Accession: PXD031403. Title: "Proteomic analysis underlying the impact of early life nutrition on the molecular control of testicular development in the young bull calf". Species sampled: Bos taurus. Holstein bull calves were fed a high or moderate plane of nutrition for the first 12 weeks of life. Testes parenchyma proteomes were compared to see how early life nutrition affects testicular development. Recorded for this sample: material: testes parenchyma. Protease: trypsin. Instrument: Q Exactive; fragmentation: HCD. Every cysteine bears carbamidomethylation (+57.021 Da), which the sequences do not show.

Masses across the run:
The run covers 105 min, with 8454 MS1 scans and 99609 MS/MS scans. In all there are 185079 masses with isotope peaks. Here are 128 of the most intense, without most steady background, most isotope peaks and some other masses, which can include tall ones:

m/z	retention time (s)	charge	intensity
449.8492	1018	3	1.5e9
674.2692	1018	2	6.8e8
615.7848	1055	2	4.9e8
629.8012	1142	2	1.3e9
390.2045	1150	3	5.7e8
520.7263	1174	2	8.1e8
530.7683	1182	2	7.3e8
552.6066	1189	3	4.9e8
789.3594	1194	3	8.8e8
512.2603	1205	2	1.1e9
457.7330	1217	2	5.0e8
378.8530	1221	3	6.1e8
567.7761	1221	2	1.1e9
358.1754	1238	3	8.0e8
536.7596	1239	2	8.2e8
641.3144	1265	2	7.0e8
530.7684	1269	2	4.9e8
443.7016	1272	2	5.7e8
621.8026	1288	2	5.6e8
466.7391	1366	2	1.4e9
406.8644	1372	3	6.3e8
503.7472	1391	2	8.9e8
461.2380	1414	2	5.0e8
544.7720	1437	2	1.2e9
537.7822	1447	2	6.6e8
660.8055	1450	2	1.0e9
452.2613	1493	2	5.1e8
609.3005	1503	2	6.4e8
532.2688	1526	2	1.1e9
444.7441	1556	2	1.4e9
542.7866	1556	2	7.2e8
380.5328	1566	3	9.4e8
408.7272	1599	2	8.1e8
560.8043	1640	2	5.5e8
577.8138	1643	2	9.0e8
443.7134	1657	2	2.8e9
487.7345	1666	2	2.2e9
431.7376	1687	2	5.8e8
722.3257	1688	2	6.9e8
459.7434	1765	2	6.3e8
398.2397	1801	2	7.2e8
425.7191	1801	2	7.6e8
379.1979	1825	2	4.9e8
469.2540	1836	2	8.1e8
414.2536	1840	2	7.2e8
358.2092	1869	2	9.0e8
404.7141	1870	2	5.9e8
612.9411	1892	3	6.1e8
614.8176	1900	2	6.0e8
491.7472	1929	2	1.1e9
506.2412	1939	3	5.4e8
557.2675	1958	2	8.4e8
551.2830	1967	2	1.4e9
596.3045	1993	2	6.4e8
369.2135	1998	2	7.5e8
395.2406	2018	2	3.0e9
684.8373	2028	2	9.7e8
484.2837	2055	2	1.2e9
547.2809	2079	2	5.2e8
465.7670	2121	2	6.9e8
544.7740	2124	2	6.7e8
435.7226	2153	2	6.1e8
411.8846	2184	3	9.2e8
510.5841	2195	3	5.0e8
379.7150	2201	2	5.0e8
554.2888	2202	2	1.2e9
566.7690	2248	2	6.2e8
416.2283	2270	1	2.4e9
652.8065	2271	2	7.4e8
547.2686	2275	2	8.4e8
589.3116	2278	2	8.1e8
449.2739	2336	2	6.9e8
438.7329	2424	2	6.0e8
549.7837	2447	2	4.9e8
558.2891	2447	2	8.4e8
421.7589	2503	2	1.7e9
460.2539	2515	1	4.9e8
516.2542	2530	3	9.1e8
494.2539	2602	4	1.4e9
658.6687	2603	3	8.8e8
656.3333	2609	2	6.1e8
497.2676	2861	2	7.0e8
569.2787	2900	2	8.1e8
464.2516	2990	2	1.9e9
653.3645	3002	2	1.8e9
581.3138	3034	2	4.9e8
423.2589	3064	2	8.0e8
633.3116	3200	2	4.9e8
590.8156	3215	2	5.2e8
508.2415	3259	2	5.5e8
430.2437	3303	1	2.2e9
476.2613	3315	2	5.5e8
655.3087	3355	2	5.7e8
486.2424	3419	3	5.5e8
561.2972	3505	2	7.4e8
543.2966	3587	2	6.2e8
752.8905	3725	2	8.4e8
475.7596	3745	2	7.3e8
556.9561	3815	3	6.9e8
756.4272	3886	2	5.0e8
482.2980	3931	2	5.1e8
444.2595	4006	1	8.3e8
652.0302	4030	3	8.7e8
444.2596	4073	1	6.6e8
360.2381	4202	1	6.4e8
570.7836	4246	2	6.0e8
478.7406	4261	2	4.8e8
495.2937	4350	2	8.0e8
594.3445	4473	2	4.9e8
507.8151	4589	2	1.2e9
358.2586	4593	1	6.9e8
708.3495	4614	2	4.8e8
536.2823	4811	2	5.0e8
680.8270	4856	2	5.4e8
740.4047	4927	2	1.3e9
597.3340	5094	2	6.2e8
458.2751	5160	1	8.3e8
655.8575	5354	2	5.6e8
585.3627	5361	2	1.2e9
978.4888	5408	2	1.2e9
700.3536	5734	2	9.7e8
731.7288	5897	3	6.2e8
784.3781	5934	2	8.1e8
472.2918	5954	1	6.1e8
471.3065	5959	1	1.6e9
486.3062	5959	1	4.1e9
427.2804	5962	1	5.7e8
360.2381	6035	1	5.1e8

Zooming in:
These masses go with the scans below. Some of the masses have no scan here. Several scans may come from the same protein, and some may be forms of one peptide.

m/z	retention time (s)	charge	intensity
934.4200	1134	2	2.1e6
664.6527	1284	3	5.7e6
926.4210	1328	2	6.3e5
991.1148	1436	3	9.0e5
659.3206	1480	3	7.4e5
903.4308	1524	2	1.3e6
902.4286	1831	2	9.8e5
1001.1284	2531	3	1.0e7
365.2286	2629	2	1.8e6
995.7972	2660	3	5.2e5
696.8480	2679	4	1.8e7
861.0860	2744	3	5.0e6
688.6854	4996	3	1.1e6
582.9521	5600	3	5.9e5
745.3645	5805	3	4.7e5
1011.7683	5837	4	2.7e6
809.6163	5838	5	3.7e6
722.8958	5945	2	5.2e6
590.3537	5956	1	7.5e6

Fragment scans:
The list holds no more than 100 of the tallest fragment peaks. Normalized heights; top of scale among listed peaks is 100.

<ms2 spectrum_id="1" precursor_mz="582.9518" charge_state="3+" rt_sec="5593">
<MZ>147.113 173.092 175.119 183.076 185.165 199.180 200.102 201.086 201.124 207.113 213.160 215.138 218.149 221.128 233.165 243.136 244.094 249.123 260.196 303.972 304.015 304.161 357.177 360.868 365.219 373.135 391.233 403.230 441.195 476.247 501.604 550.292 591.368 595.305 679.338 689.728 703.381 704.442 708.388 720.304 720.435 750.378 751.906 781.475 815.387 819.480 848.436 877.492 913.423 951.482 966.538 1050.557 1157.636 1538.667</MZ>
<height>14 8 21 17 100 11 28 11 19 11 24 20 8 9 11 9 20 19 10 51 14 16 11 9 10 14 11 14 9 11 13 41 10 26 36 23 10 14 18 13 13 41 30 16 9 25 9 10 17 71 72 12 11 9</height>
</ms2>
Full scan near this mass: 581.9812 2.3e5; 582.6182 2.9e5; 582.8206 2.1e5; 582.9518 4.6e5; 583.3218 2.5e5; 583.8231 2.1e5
Ions assigned: -
Putative peptide: no peptide assigned

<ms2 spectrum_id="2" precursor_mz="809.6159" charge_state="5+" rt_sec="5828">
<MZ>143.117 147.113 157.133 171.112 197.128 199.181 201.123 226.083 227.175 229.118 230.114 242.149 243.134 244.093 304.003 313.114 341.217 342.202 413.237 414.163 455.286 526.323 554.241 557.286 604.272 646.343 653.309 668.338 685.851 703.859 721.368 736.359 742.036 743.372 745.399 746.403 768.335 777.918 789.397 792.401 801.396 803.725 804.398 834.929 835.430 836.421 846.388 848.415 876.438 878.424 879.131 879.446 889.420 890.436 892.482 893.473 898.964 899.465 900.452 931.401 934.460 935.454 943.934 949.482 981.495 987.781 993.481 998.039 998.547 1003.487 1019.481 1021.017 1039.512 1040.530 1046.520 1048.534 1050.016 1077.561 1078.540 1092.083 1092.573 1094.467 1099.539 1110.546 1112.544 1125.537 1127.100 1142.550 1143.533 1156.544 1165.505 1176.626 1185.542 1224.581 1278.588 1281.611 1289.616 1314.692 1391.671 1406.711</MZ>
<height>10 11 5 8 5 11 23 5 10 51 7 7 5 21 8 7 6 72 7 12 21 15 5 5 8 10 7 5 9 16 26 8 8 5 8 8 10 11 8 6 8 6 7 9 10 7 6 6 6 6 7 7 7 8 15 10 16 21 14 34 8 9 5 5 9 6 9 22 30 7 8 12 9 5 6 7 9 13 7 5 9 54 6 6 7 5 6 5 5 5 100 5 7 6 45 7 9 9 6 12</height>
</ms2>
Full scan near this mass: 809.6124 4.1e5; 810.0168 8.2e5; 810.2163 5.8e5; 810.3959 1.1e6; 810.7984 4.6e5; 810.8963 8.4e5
Ions assigned: {"147.11": "y1", "646.34": "y5", "745.40": "y6", "892.48": "y7", "1039.51": "y8", "1110.55": "y9", "1224.58": "y10", "1281.61": "y11", "1176.63": "y31(3+)", "243.13": "b2", "604.27": "b5", "685.85": "b11(2+)", "721.37": "b12(2+)", "777.92": "b13(2+)", "834.93": "b14(2+)", "898.96": "b15(2+)", "1112.54": "b9-NH3", "890.44": "b15-NH3(2+)", "835.43": "b14(2+) isotope", "899.47": "b15(2+) isotope"}
Putative peptide: EIHHSFQHLLQALNQPSNQLQLSVGNAM[Oxidation]FVQEELK - fairly high

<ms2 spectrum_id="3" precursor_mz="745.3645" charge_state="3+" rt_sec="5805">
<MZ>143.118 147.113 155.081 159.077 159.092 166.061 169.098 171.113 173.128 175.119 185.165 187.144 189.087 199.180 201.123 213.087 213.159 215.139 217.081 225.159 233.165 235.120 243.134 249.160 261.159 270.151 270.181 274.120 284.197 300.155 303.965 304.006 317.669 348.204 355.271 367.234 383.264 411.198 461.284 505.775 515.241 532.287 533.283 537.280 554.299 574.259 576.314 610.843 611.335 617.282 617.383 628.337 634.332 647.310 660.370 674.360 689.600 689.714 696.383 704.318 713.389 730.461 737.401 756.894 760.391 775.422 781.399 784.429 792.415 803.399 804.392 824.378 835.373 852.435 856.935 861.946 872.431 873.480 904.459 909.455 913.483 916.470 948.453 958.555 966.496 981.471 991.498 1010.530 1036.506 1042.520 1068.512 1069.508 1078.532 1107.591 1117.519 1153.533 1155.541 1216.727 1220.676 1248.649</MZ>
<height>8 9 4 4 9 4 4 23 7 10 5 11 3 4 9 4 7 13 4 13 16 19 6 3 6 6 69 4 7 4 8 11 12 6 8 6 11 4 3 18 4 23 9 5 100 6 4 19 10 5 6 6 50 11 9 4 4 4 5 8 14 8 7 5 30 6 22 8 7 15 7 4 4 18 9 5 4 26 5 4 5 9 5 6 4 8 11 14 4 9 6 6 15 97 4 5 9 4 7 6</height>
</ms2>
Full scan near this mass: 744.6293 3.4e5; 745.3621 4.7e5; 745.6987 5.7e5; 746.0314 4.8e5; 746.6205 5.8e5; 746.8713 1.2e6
Ions assigned: {"175.12": "y1", "537.28": "y4", "634.33": "y5", "317.67": "y5(2+)", "781.40": "y6", "852.44": "y7", "981.47": "y8", "1068.51": "y9", "1155.54": "y10", "261.16": "b2", "704.32": "b6", "803.40": "b7", "916.47": "b8", "233.17": "a2", "1069.51": "y9 isotope"}
Putative peptide: FIEDAQVLYSSEAFPTNFR - high

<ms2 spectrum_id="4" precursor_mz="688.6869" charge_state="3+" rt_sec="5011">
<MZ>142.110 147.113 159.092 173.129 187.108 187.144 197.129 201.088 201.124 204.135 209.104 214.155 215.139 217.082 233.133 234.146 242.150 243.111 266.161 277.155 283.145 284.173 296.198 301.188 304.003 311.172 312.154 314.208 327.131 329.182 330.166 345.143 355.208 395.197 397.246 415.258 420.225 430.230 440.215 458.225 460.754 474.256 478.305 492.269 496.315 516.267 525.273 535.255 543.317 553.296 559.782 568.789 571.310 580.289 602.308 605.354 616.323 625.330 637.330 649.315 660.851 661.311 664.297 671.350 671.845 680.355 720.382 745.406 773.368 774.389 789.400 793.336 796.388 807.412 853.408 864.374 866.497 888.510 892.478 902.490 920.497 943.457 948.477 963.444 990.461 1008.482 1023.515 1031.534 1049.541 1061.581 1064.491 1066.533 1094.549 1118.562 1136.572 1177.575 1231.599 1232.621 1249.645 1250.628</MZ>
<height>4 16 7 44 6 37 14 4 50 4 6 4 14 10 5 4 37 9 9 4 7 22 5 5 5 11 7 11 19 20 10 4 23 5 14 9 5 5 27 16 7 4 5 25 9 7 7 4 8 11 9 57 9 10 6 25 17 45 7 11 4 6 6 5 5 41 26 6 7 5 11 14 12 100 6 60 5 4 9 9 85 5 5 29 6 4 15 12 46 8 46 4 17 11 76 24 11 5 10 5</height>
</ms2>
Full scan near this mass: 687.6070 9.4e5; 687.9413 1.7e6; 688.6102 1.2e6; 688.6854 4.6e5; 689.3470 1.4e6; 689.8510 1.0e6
Against scan 2, the neutral mass is about 1980.00 Da lighter. Recurring here: that scan's y1, y6 and y7.
Ions assigned: {"147.11": "y1", "745.41": "y6", "892.48": "y7", "243.11": "b2"}
Putative peptide: NQLQLSVGNAM[Oxidation]FVQEELK - low

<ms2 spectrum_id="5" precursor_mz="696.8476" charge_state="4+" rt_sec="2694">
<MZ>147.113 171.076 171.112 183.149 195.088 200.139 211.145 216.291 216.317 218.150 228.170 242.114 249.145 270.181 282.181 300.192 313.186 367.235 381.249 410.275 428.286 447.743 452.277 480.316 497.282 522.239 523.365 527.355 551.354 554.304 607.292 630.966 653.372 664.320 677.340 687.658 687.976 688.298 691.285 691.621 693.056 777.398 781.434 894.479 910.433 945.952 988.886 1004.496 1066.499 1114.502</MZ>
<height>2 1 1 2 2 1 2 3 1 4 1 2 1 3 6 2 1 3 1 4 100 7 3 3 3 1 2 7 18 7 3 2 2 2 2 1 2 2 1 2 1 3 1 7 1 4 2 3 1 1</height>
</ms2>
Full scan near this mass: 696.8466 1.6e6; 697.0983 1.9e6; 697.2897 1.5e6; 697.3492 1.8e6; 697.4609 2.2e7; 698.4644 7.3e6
Ions assigned: {"497.28": "y5", "249.15": "y5(2+)", "554.30": "y6", "653.37": "y7", "781.43": "y9", "894.48": "y10", "447.74": "y10(2+)", "1004.50": "y22(2+)", "195.09": "b2", "607.29": "b6", "664.32": "b7", "777.40": "b8", "910.43": "b19(2+)", "945.95": "b20(2+)", "630.97": "b20(3+)", "687.66": "b22(3+)", "1066.50": "b23(2+)", "242.11": "internal GAP[Oxidation]"}
Putative peptide: GHNGLQGLP[Oxidation]GLAGHHGDQGAP[Oxidation]GAVGPAGPR - very low

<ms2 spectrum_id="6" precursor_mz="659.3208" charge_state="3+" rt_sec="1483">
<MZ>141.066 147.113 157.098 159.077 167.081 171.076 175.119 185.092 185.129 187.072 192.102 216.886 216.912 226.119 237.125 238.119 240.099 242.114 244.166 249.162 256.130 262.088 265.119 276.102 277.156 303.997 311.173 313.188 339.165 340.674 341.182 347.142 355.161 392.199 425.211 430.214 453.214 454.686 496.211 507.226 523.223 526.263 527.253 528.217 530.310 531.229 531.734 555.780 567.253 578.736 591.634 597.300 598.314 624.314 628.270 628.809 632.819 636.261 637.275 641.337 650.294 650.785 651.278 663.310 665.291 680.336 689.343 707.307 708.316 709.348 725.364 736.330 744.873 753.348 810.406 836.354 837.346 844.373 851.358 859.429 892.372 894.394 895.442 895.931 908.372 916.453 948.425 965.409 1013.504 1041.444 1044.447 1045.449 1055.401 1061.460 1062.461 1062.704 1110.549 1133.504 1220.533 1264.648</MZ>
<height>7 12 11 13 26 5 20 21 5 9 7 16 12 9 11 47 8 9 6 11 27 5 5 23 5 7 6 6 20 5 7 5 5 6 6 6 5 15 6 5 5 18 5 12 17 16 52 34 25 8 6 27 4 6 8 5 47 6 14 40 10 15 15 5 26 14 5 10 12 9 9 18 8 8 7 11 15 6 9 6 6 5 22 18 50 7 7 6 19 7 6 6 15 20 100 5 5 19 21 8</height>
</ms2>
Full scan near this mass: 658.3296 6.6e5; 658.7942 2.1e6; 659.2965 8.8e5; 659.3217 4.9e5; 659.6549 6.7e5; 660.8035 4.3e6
Ions assigned: {"175.12": "y1", "859.43": "y8", "430.21": "y8(2+)", "916.45": "y9", "1013.50": "y10", "1110.55": "y11", "555.78": "y11(2+)", "1264.65": "y13", "632.82": "y13(2+)", "725.36": "y15(2+)", "810.41": "y17(2+)", "895.44": "y19(2+)", "597.30": "y19(3+)", "187.07": "b2", "527.25": "b6", "624.31": "y13-NH3(2+)", "159.08": "a2"}
Putative peptide: GEP[Oxidation]GAVGQPGPPGPSGEEGKR - low

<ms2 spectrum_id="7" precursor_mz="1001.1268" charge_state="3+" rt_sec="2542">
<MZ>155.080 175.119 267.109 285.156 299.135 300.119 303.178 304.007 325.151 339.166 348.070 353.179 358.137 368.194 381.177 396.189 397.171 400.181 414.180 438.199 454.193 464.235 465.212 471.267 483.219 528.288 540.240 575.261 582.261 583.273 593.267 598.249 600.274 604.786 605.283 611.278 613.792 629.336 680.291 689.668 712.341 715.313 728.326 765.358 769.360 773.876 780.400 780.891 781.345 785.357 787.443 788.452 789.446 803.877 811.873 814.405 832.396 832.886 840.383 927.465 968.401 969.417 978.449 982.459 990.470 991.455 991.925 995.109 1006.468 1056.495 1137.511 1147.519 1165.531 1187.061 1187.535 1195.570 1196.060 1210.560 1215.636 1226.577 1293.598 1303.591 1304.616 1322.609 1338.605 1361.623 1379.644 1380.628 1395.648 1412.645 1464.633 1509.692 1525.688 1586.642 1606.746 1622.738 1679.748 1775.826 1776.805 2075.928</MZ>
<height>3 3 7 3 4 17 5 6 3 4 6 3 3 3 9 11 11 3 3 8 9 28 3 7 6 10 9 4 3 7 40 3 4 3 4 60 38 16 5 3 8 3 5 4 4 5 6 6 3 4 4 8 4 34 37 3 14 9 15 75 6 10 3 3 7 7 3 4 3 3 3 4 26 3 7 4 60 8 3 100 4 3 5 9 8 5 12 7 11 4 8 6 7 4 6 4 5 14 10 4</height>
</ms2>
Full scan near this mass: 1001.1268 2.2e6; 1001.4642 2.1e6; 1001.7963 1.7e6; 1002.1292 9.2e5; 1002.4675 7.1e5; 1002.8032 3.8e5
Ions assigned: {"175.12": "y1", "303.18": "y3", "471.27": "y5", "528.29": "y6", "629.34": "y7", "927.47": "y10", "464.24": "y10(2+)", "1056.50": "y11", "1226.58": "y13", "613.79": "y13(2+)", "1412.65": "y15", "1525.69": "y16", "1622.74": "y17", "811.87": "y17(2+)", "1679.75": "y18", "840.38": "y18(2+)", "1006.47": "y21(2+)", "1147.52": "y24(2+)", "1196.06": "y25(2+)", "1303.59": "y28(2+)", "155.08": "b2", "325.15": "b4", "396.19": "b5", "483.22": "b6", "540.24": "b7", "611.28": "b8", "765.36": "b10", "990.47": "b12", "1322.61": "b15", "1379.64": "b16", "604.79": "y13-H2O(2+)", "605.28": "y13-NH3(2+)", "1338.61": "y14-NH3", "1187.54": "y25-NH3(2+)", "465.21": "b6-H2O", "593.27": "b8-H2O", "1361.62": "b16-H2O", "368.19": "a5", "299.14": "internal P[Oxidation]GQ", "300.12": "internal P[Oxidation]GE", "339.17": "internal PP[Oxidation]GA", "397.17": "internal PP[Oxidation]GE", "400.18": "internal P[Oxidation]GQT", "598.25": "internal P[Oxidation]GEP[Oxidation]GQ"}
Putative peptide: GPP[Oxidation]GASGAPGPQGFQGPP[Oxidation]GEP[Oxidation]GEP[Oxidation]GQTGPAGAR - medium or GPP[Oxidation]GASGAPGPQGFQGP[Oxidation]PGEP[Oxidation]GEP[Oxidation]GQTGPAGAR - very low

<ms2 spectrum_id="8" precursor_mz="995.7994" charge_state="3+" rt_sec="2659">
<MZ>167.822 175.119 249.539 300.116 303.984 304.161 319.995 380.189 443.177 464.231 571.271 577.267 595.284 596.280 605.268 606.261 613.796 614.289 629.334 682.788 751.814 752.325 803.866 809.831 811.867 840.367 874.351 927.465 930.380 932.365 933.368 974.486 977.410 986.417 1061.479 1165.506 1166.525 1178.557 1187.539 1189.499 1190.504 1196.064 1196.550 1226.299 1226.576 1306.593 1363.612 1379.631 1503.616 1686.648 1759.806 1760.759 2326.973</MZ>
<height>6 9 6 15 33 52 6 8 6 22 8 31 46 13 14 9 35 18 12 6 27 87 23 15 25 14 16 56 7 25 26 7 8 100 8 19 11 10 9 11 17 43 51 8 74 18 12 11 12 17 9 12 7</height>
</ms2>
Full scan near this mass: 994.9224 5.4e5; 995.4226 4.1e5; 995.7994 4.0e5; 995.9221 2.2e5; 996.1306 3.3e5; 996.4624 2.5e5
Ions assigned: {"175.12": "y1", "629.33": "y7", "927.47": "y10", "464.23": "y10(2+)", "1226.58": "y13", "613.80": "y13(2+)", "811.87": "y17(2+)", "1196.06": "y25(2+)", "380.19": "b5", "595.28": "b8", "974.49": "b12", "1178.56": "b14", "1306.59": "b15", "1363.61": "b16", "1759.81": "b20", "605.27": "y13-NH3(2+)", "1061.48": "y22-H2O(2+)", "1187.54": "y25-NH3(2+)", "577.27": "b8-H2O"}
Putative peptide: GPPGASGAPGPQGFQGPP[Oxidation]GEP[Oxidation]GEP[Oxidation]GQTGPAGAR - very low or GPPGASGAP[Oxidation]GPQGFQGPPGEP[Oxidation]GEP[Oxidation]GQTGPAGAR - very low

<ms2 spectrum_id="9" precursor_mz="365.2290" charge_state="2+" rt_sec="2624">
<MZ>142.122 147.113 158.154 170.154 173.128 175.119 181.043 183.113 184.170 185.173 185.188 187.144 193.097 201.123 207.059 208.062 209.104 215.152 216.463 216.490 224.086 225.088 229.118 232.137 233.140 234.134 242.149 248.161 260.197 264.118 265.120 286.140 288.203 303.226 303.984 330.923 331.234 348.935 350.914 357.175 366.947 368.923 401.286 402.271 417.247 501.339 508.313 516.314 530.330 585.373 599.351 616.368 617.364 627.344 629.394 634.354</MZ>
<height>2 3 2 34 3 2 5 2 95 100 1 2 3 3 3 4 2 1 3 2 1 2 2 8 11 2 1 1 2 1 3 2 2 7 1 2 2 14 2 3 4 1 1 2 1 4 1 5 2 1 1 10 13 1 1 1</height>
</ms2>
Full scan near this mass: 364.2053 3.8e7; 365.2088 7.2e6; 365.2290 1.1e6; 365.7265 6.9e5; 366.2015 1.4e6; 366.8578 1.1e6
Ions assigned: {"147.11": "y1", "260.20": "y2", "331.23": "y3", "402.27": "y4", "501.34": "y5", "616.37": "y6", "229.12": "b2", "201.12": "a2"}
Putative peptide: IDVAALK - fairly high

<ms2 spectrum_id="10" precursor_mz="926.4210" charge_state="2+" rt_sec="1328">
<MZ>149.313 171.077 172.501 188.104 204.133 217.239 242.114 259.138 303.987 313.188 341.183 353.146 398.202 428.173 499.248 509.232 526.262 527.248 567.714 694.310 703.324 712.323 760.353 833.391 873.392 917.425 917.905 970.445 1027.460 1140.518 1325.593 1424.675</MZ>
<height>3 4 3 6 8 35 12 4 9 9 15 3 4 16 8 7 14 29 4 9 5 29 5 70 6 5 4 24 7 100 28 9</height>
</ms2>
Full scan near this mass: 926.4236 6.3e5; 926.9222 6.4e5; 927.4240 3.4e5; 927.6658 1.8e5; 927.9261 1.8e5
Ions assigned: {"204.13": "y2", "703.32": "y7", "760.35": "y8", "873.39": "y9", "970.45": "y10", "1027.46": "y11", "1140.52": "y12", "1325.59": "y14", "1424.68": "y15", "833.39": "y18(2+)", "428.17": "b5", "527.25": "b6", "712.32": "b8", "509.23": "b6-H2O", "694.31": "b8-H2O", "499.25": "a6", "917.43": "prec-H2O(2+)", "917.91": "prec-NH3(2+)", "171.08": "internal P[Oxidation]G", "242.11": "internal QP[Oxidation]", "341.18": "internal P[Oxidation]GAV", "398.20": "internal VGQP[Oxidation]", "526.26": "internal P[Oxidation]GAVGQ"}
Putative peptide: GEP[Oxidation]GAVGQP[Oxidation]GPP[Oxidation]GPSGEEGK - medium

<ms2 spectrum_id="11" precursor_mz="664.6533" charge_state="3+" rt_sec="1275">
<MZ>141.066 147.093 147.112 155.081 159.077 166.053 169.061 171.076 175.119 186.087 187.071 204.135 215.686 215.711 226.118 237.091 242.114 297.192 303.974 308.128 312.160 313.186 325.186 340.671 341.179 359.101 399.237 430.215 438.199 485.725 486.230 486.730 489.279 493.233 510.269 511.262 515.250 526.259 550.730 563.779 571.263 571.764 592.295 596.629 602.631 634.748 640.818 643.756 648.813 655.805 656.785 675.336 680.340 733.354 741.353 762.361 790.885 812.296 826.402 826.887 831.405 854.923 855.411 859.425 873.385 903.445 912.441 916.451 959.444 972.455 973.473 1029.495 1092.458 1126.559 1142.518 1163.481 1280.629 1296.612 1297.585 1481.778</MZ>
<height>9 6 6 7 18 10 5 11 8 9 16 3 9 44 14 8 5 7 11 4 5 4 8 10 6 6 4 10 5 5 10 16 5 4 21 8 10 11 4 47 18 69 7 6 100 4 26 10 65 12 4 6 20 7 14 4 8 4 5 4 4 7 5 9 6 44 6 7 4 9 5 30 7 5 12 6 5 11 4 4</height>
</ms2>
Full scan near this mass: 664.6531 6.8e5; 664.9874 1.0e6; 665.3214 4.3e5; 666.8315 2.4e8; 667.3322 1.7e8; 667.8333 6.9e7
Ions assigned: {"175.12": "y1", "489.28": "y4", "675.34": "y6", "762.36": "y7", "859.43": "y8", "430.22": "y8(2+)", "916.45": "y9", "1029.50": "y10", "515.25": "y10(2+)", "1126.56": "y11", "563.78": "y11(2+)", "592.30": "y12(2+)", "1296.61": "y13", "648.81": "y13(2+)", "741.35": "y15(2+)", "790.89": "y16(2+)", "826.40": "y17(2+)", "854.92": "y18(2+)", "903.45": "y19(2+)", "602.63": "y19(3+)", "187.07": "b2", "959.44": "y20-NH3(2+)", "169.06": "b2-H2O", "493.23": "b6-H2O", "159.08": "a2", "226.12": "internal PGA", "242.11": "internal GPS", "325.19": "internal PGAV", "438.20": "internal P[Oxidation]GPP[Oxidation]G", "510.27": "internal PGAVGQ"}
Putative peptide: GEPGAVGQP[Oxidation]GPP[Oxidation]GPSGEEGKR - medium

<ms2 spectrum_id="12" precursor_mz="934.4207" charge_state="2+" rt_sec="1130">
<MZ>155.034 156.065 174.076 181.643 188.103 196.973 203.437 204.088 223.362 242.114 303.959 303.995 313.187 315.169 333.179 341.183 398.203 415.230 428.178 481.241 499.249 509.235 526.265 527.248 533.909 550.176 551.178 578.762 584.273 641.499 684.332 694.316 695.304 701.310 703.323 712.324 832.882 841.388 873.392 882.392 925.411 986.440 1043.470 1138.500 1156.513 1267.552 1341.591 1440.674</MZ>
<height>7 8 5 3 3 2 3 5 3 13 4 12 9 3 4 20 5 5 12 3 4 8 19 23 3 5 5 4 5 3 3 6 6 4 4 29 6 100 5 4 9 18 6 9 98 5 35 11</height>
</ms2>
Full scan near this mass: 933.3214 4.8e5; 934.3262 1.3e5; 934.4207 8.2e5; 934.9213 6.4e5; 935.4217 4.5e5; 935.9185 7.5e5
Ions assigned: {"333.18": "y3", "703.32": "y7", "873.39": "y9", "986.44": "y10", "1043.47": "y11", "1156.51": "y12", "578.76": "y12(2+)", "1341.59": "y14", "1440.67": "y15", "841.39": "y18(2+)", "428.18": "b5", "527.25": "b6", "584.27": "b7", "712.32": "b8", "882.39": "b10", "315.17": "y3-H2O", "1138.50": "y12-H2O", "1267.55": "y13-NH3", "832.88": "y18-NH3(2+)", "509.24": "b6-H2O", "694.32": "b8-H2O", "695.30": "b8-NH3", "499.25": "a6", "684.33": "a8", "925.41": "prec-H2O(2+)", "242.11": "internal QP[Oxidation]", "341.18": "internal P[Oxidation]GAV", "398.20": "internal VGQP[Oxidation]", "526.27": "internal P[Oxidation]GAVGQ"}
Putative peptide: GEP[Oxidation]GAVGQP[Oxidation]GP[Oxidation]P[Oxidation]GPSGEEGK - medium

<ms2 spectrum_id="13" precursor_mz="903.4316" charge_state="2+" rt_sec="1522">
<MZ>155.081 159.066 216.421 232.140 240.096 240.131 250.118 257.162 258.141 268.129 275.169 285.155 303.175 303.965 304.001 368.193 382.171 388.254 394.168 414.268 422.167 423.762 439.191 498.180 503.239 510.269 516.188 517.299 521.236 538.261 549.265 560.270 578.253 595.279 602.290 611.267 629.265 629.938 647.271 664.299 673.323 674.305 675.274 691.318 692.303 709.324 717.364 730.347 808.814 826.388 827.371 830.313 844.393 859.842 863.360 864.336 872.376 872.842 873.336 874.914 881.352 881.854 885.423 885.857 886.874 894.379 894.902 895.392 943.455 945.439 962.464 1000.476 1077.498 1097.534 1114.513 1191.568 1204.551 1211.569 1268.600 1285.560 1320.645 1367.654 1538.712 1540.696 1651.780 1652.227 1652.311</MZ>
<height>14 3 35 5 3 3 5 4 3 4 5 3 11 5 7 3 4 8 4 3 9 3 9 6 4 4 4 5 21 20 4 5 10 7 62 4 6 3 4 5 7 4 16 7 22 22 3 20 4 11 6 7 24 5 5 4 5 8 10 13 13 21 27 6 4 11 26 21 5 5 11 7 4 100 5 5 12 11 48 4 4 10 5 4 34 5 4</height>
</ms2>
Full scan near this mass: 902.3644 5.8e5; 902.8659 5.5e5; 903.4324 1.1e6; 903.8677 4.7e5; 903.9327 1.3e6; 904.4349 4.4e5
Ions assigned: {"232.14": "y2", "303.18": "y3", "602.29": "y6", "673.32": "y7", "730.35": "y8", "844.39": "y9", "943.46": "y10", "1000.48": "y11", "1097.53": "y12", "549.27": "y12(2+)", "1211.57": "y13", "1268.60": "y14", "1367.65": "y15", "1538.71": "y17", "1651.78": "y18", "826.39": "y18(2+)", "874.91": "y19(2+)", "155.08": "b2", "268.13": "b3", "439.19": "b5", "538.26": "b6", "595.28": "b7", "709.32": "b8", "962.46": "b11", "1204.55": "b14", "827.37": "y9-NH3", "250.12": "b3-H2O", "422.17": "b5-NH3", "521.24": "b6-NH3", "578.25": "b7-NH3", "691.32": "b8-H2O", "692.30": "b8-NH3", "945.44": "b11-NH3", "240.13": "a3", "510.27": "a6", "894.90": "prec-NH3(2+)", "368.19": "internal VGNP", "382.17": "internal PP[Oxidation]GN"}
Putative peptide: GPP[Oxidation]GNVGNPGVNGAP[Oxidation]GEAGR - medium

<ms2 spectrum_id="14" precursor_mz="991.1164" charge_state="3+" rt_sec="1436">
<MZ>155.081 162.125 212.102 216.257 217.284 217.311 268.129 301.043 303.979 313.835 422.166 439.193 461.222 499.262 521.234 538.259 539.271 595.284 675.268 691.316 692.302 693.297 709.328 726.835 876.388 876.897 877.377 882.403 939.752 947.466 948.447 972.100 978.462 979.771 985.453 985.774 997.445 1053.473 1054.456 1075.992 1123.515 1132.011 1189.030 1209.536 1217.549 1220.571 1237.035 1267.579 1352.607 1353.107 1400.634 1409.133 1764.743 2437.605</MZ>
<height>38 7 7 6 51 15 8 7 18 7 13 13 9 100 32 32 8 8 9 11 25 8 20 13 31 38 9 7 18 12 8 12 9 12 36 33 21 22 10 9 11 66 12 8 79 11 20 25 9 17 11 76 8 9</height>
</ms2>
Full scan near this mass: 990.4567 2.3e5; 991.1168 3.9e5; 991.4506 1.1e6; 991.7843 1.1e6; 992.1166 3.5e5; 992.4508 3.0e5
Ions assigned: {"499.26": "y5", "882.40": "y9", "1053.47": "y11", "691.32": "y14(2+)", "726.84": "y15(2+)", "876.39": "y18(2+)", "997.45": "y21(2+)", "1132.01": "y24(2+)", "1189.03": "y25(2+)", "1217.55": "y26(2+)", "1352.61": "y29(2+)", "1409.13": "y30(2+)", "939.75": "y30(3+)", "155.08": "b2", "268.13": "b3", "439.19": "b5", "538.26": "b6", "595.28": "b7", "709.33": "b8", "978.46": "b11", "1220.57": "b14", "1237.04": "b27(2+)", "1400.63": "y30-NH3(2+)", "422.17": "b5-NH3", "521.23": "b6-NH3", "692.30": "b8-NH3", "985.45": "prec-NH3(3+)", "212.10": "internal NP", "876.90": "y18(2+) isotope", "1353.11": "y29(2+) isotope"}
Putative peptide: GPP[Oxidation]GNVGNP[Oxidation]GVNGAP[Oxidation]GEAGRDGNPGNDGPP[Oxidation]GR - very low

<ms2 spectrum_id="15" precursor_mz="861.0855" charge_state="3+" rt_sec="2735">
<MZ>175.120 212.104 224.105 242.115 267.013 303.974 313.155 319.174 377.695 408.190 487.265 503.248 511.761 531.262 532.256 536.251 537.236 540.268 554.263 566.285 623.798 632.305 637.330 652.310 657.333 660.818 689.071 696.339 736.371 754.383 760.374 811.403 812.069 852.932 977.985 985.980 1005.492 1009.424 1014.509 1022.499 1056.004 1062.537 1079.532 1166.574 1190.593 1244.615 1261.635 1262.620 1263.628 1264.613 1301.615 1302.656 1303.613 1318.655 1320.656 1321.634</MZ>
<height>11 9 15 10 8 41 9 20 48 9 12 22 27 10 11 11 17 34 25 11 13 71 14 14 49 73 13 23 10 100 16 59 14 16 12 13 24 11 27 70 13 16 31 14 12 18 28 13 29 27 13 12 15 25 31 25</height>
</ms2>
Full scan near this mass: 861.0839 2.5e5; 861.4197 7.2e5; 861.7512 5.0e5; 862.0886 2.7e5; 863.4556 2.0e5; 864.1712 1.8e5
Ions assigned: {"175.12": "y1", "319.17": "y3", "487.27": "y5", "657.33": "y7", "754.38": "y8", "377.70": "y8(2+)", "811.40": "y9", "1022.50": "y11", "511.76": "y11(2+)", "1079.53": "y12", "540.27": "y12(2+)", "1166.57": "y13", "1263.63": "y14", "632.31": "y14(2+)", "1320.66": "y15", "660.82": "y15(2+)", "696.34": "y16(2+)", "760.37": "y18(2+)", "985.98": "y23(2+)", "1014.51": "y24(2+)", "1262.62": "y29(2+)", "554.26": "b6", "1062.54": "b12", "1190.59": "b14", "1261.64": "b15", "1318.66": "b16", "736.37": "y8-H2O", "1005.49": "y11-NH3", "503.25": "y11-NH3(2+)", "531.26": "y12-H2O(2+)", "623.80": "y14-NH3(2+)", "1303.61": "y15-NH3", "652.31": "y15-NH3(2+)", "536.25": "b6-H2O", "537.24": "b6-NH3", "1244.62": "b15-NH3", "1301.62": "b16-NH3", "212.10": "internal PN", "224.11": "internal GPS-H2O", "242.12": "internal GPS", "313.16": "internal GPTG"}
Putative peptide: GENGPVGPTGPVGAAGPSGPNGPP[Oxidation]GPAGSR - medium

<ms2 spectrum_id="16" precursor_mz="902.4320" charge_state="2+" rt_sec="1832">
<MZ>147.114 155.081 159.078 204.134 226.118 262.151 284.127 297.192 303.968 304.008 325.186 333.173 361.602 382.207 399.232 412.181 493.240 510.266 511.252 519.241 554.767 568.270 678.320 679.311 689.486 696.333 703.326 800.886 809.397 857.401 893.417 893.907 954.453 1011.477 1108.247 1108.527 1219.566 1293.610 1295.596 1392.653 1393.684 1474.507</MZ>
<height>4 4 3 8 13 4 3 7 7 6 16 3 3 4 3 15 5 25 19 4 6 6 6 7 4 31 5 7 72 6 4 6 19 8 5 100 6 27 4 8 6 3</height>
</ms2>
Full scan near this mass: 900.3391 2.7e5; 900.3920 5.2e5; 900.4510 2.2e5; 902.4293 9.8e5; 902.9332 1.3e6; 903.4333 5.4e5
Ions assigned: {"147.11": "y1", "204.13": "y2", "333.17": "y3", "519.24": "y5", "703.33": "y7", "857.40": "y9", "954.45": "y10", "1011.48": "y11", "1108.53": "y12", "554.77": "y12(2+)", "1293.61": "y14", "809.40": "y18(2+)", "284.13": "b3", "412.18": "b5", "511.25": "b6", "568.27": "b7", "696.33": "b8", "1219.57": "y13-NH3", "800.89": "y18-NH3(2+)", "493.24": "b6-H2O", "678.32": "b8-H2O", "679.31": "b8-NH3", "159.08": "a2", "893.42": "prec-H2O(2+)", "893.91": "prec-NH3(2+)", "155.08": "internal PG", "226.12": "internal QP", "325.19": "internal PGAV", "382.21": "internal VGQP", "510.27": "internal PGAVGQ"}
Putative peptide: GEPGAVGQPGPPGPSGEEGK - high

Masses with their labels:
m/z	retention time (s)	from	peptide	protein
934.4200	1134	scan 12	GEP[Oxidation]GAVGQP[Oxidation]GP[Oxidation]P[Oxidation]GPSGEEGK (uncertain)	COL1A2, if the peptide is right
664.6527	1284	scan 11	GEPGAVGQP[Oxidation]GPP[Oxidation]GPSGEEGKR (uncertain)	COL1A2, if the peptide is right
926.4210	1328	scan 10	GEP[Oxidation]GAVGQP[Oxidation]GPP[Oxidation]GPSGEEGK (uncertain)	COL1A2, if the peptide is right
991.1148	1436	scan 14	GPP[Oxidation]GNVGNP[Oxidation]GVNGAP[Oxidation]GEAGRDGNPGNDGPP[Oxidation]GR (only a guess)	COL1A2, if the peptide is right
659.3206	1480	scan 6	GEP[Oxidation]GAVGQPGPPGPSGEEGKR (only a guess)	COL1A2, if the peptide is right
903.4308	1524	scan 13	GPP[Oxidation]GNVGNPGVNGAP[Oxidation]GEAGR (uncertain)	COL1A2, if the peptide is right
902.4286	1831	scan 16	GEPGAVGQPGPPGPSGEEGK	COL1A2
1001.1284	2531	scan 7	GPP[Oxidation]GASGAPGPQGFQGPP[Oxidation]GEP[Oxidation]GEP[Oxidation]GQTGPAGAR (uncertain)	COL1A2, if the peptide is right
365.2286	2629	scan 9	IDVAALK	KRR1
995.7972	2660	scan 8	GPPGASGAPGPQGFQGPP[Oxidation]GEP[Oxidation]GEP[Oxidation]GQTGPAGAR (only a guess)	COL1A2, if the peptide is right
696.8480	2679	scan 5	GHNGLQGLP[Oxidation]GLAGHHGDQGAP[Oxidation]GAVGPAGPR (only a guess)	COL1A2, if the peptide is right
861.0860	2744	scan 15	GENGPVGPTGPVGAAGPSGPNGPP[Oxidation]GPAGSR (uncertain)	COL1A2, if the peptide is right
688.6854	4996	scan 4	NQLQLSVGNAM[Oxidation]FVQEELK (uncertain)	SERPINA3-1 (or a close relative), if the peptide is right
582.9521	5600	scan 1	unknown	-
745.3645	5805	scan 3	FIEDAQVLYSSEAFPTNFR	SERPINA3-1 (or a close relative)
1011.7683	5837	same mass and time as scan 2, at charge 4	EIHHSFQHLLQALNQPSNQLQLSVGNAM[Oxidation]FVQEELK	SERPINA3-1 (or a close relative)
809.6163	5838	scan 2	EIHHSFQHLLQALNQPSNQLQLSVGNAM[Oxidation]FVQEELK	SERPINA3-1 (or a close relative)
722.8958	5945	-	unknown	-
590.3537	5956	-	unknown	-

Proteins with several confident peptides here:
- Scans 2 and 3: 2 peptides of Serpin A3-1 (SERPINA3-1, Q9TTE1). These scans cover residues 108-142 and 147-165 of its 411 residues. Each could also come from a close relative. Scan 4 may belong here too.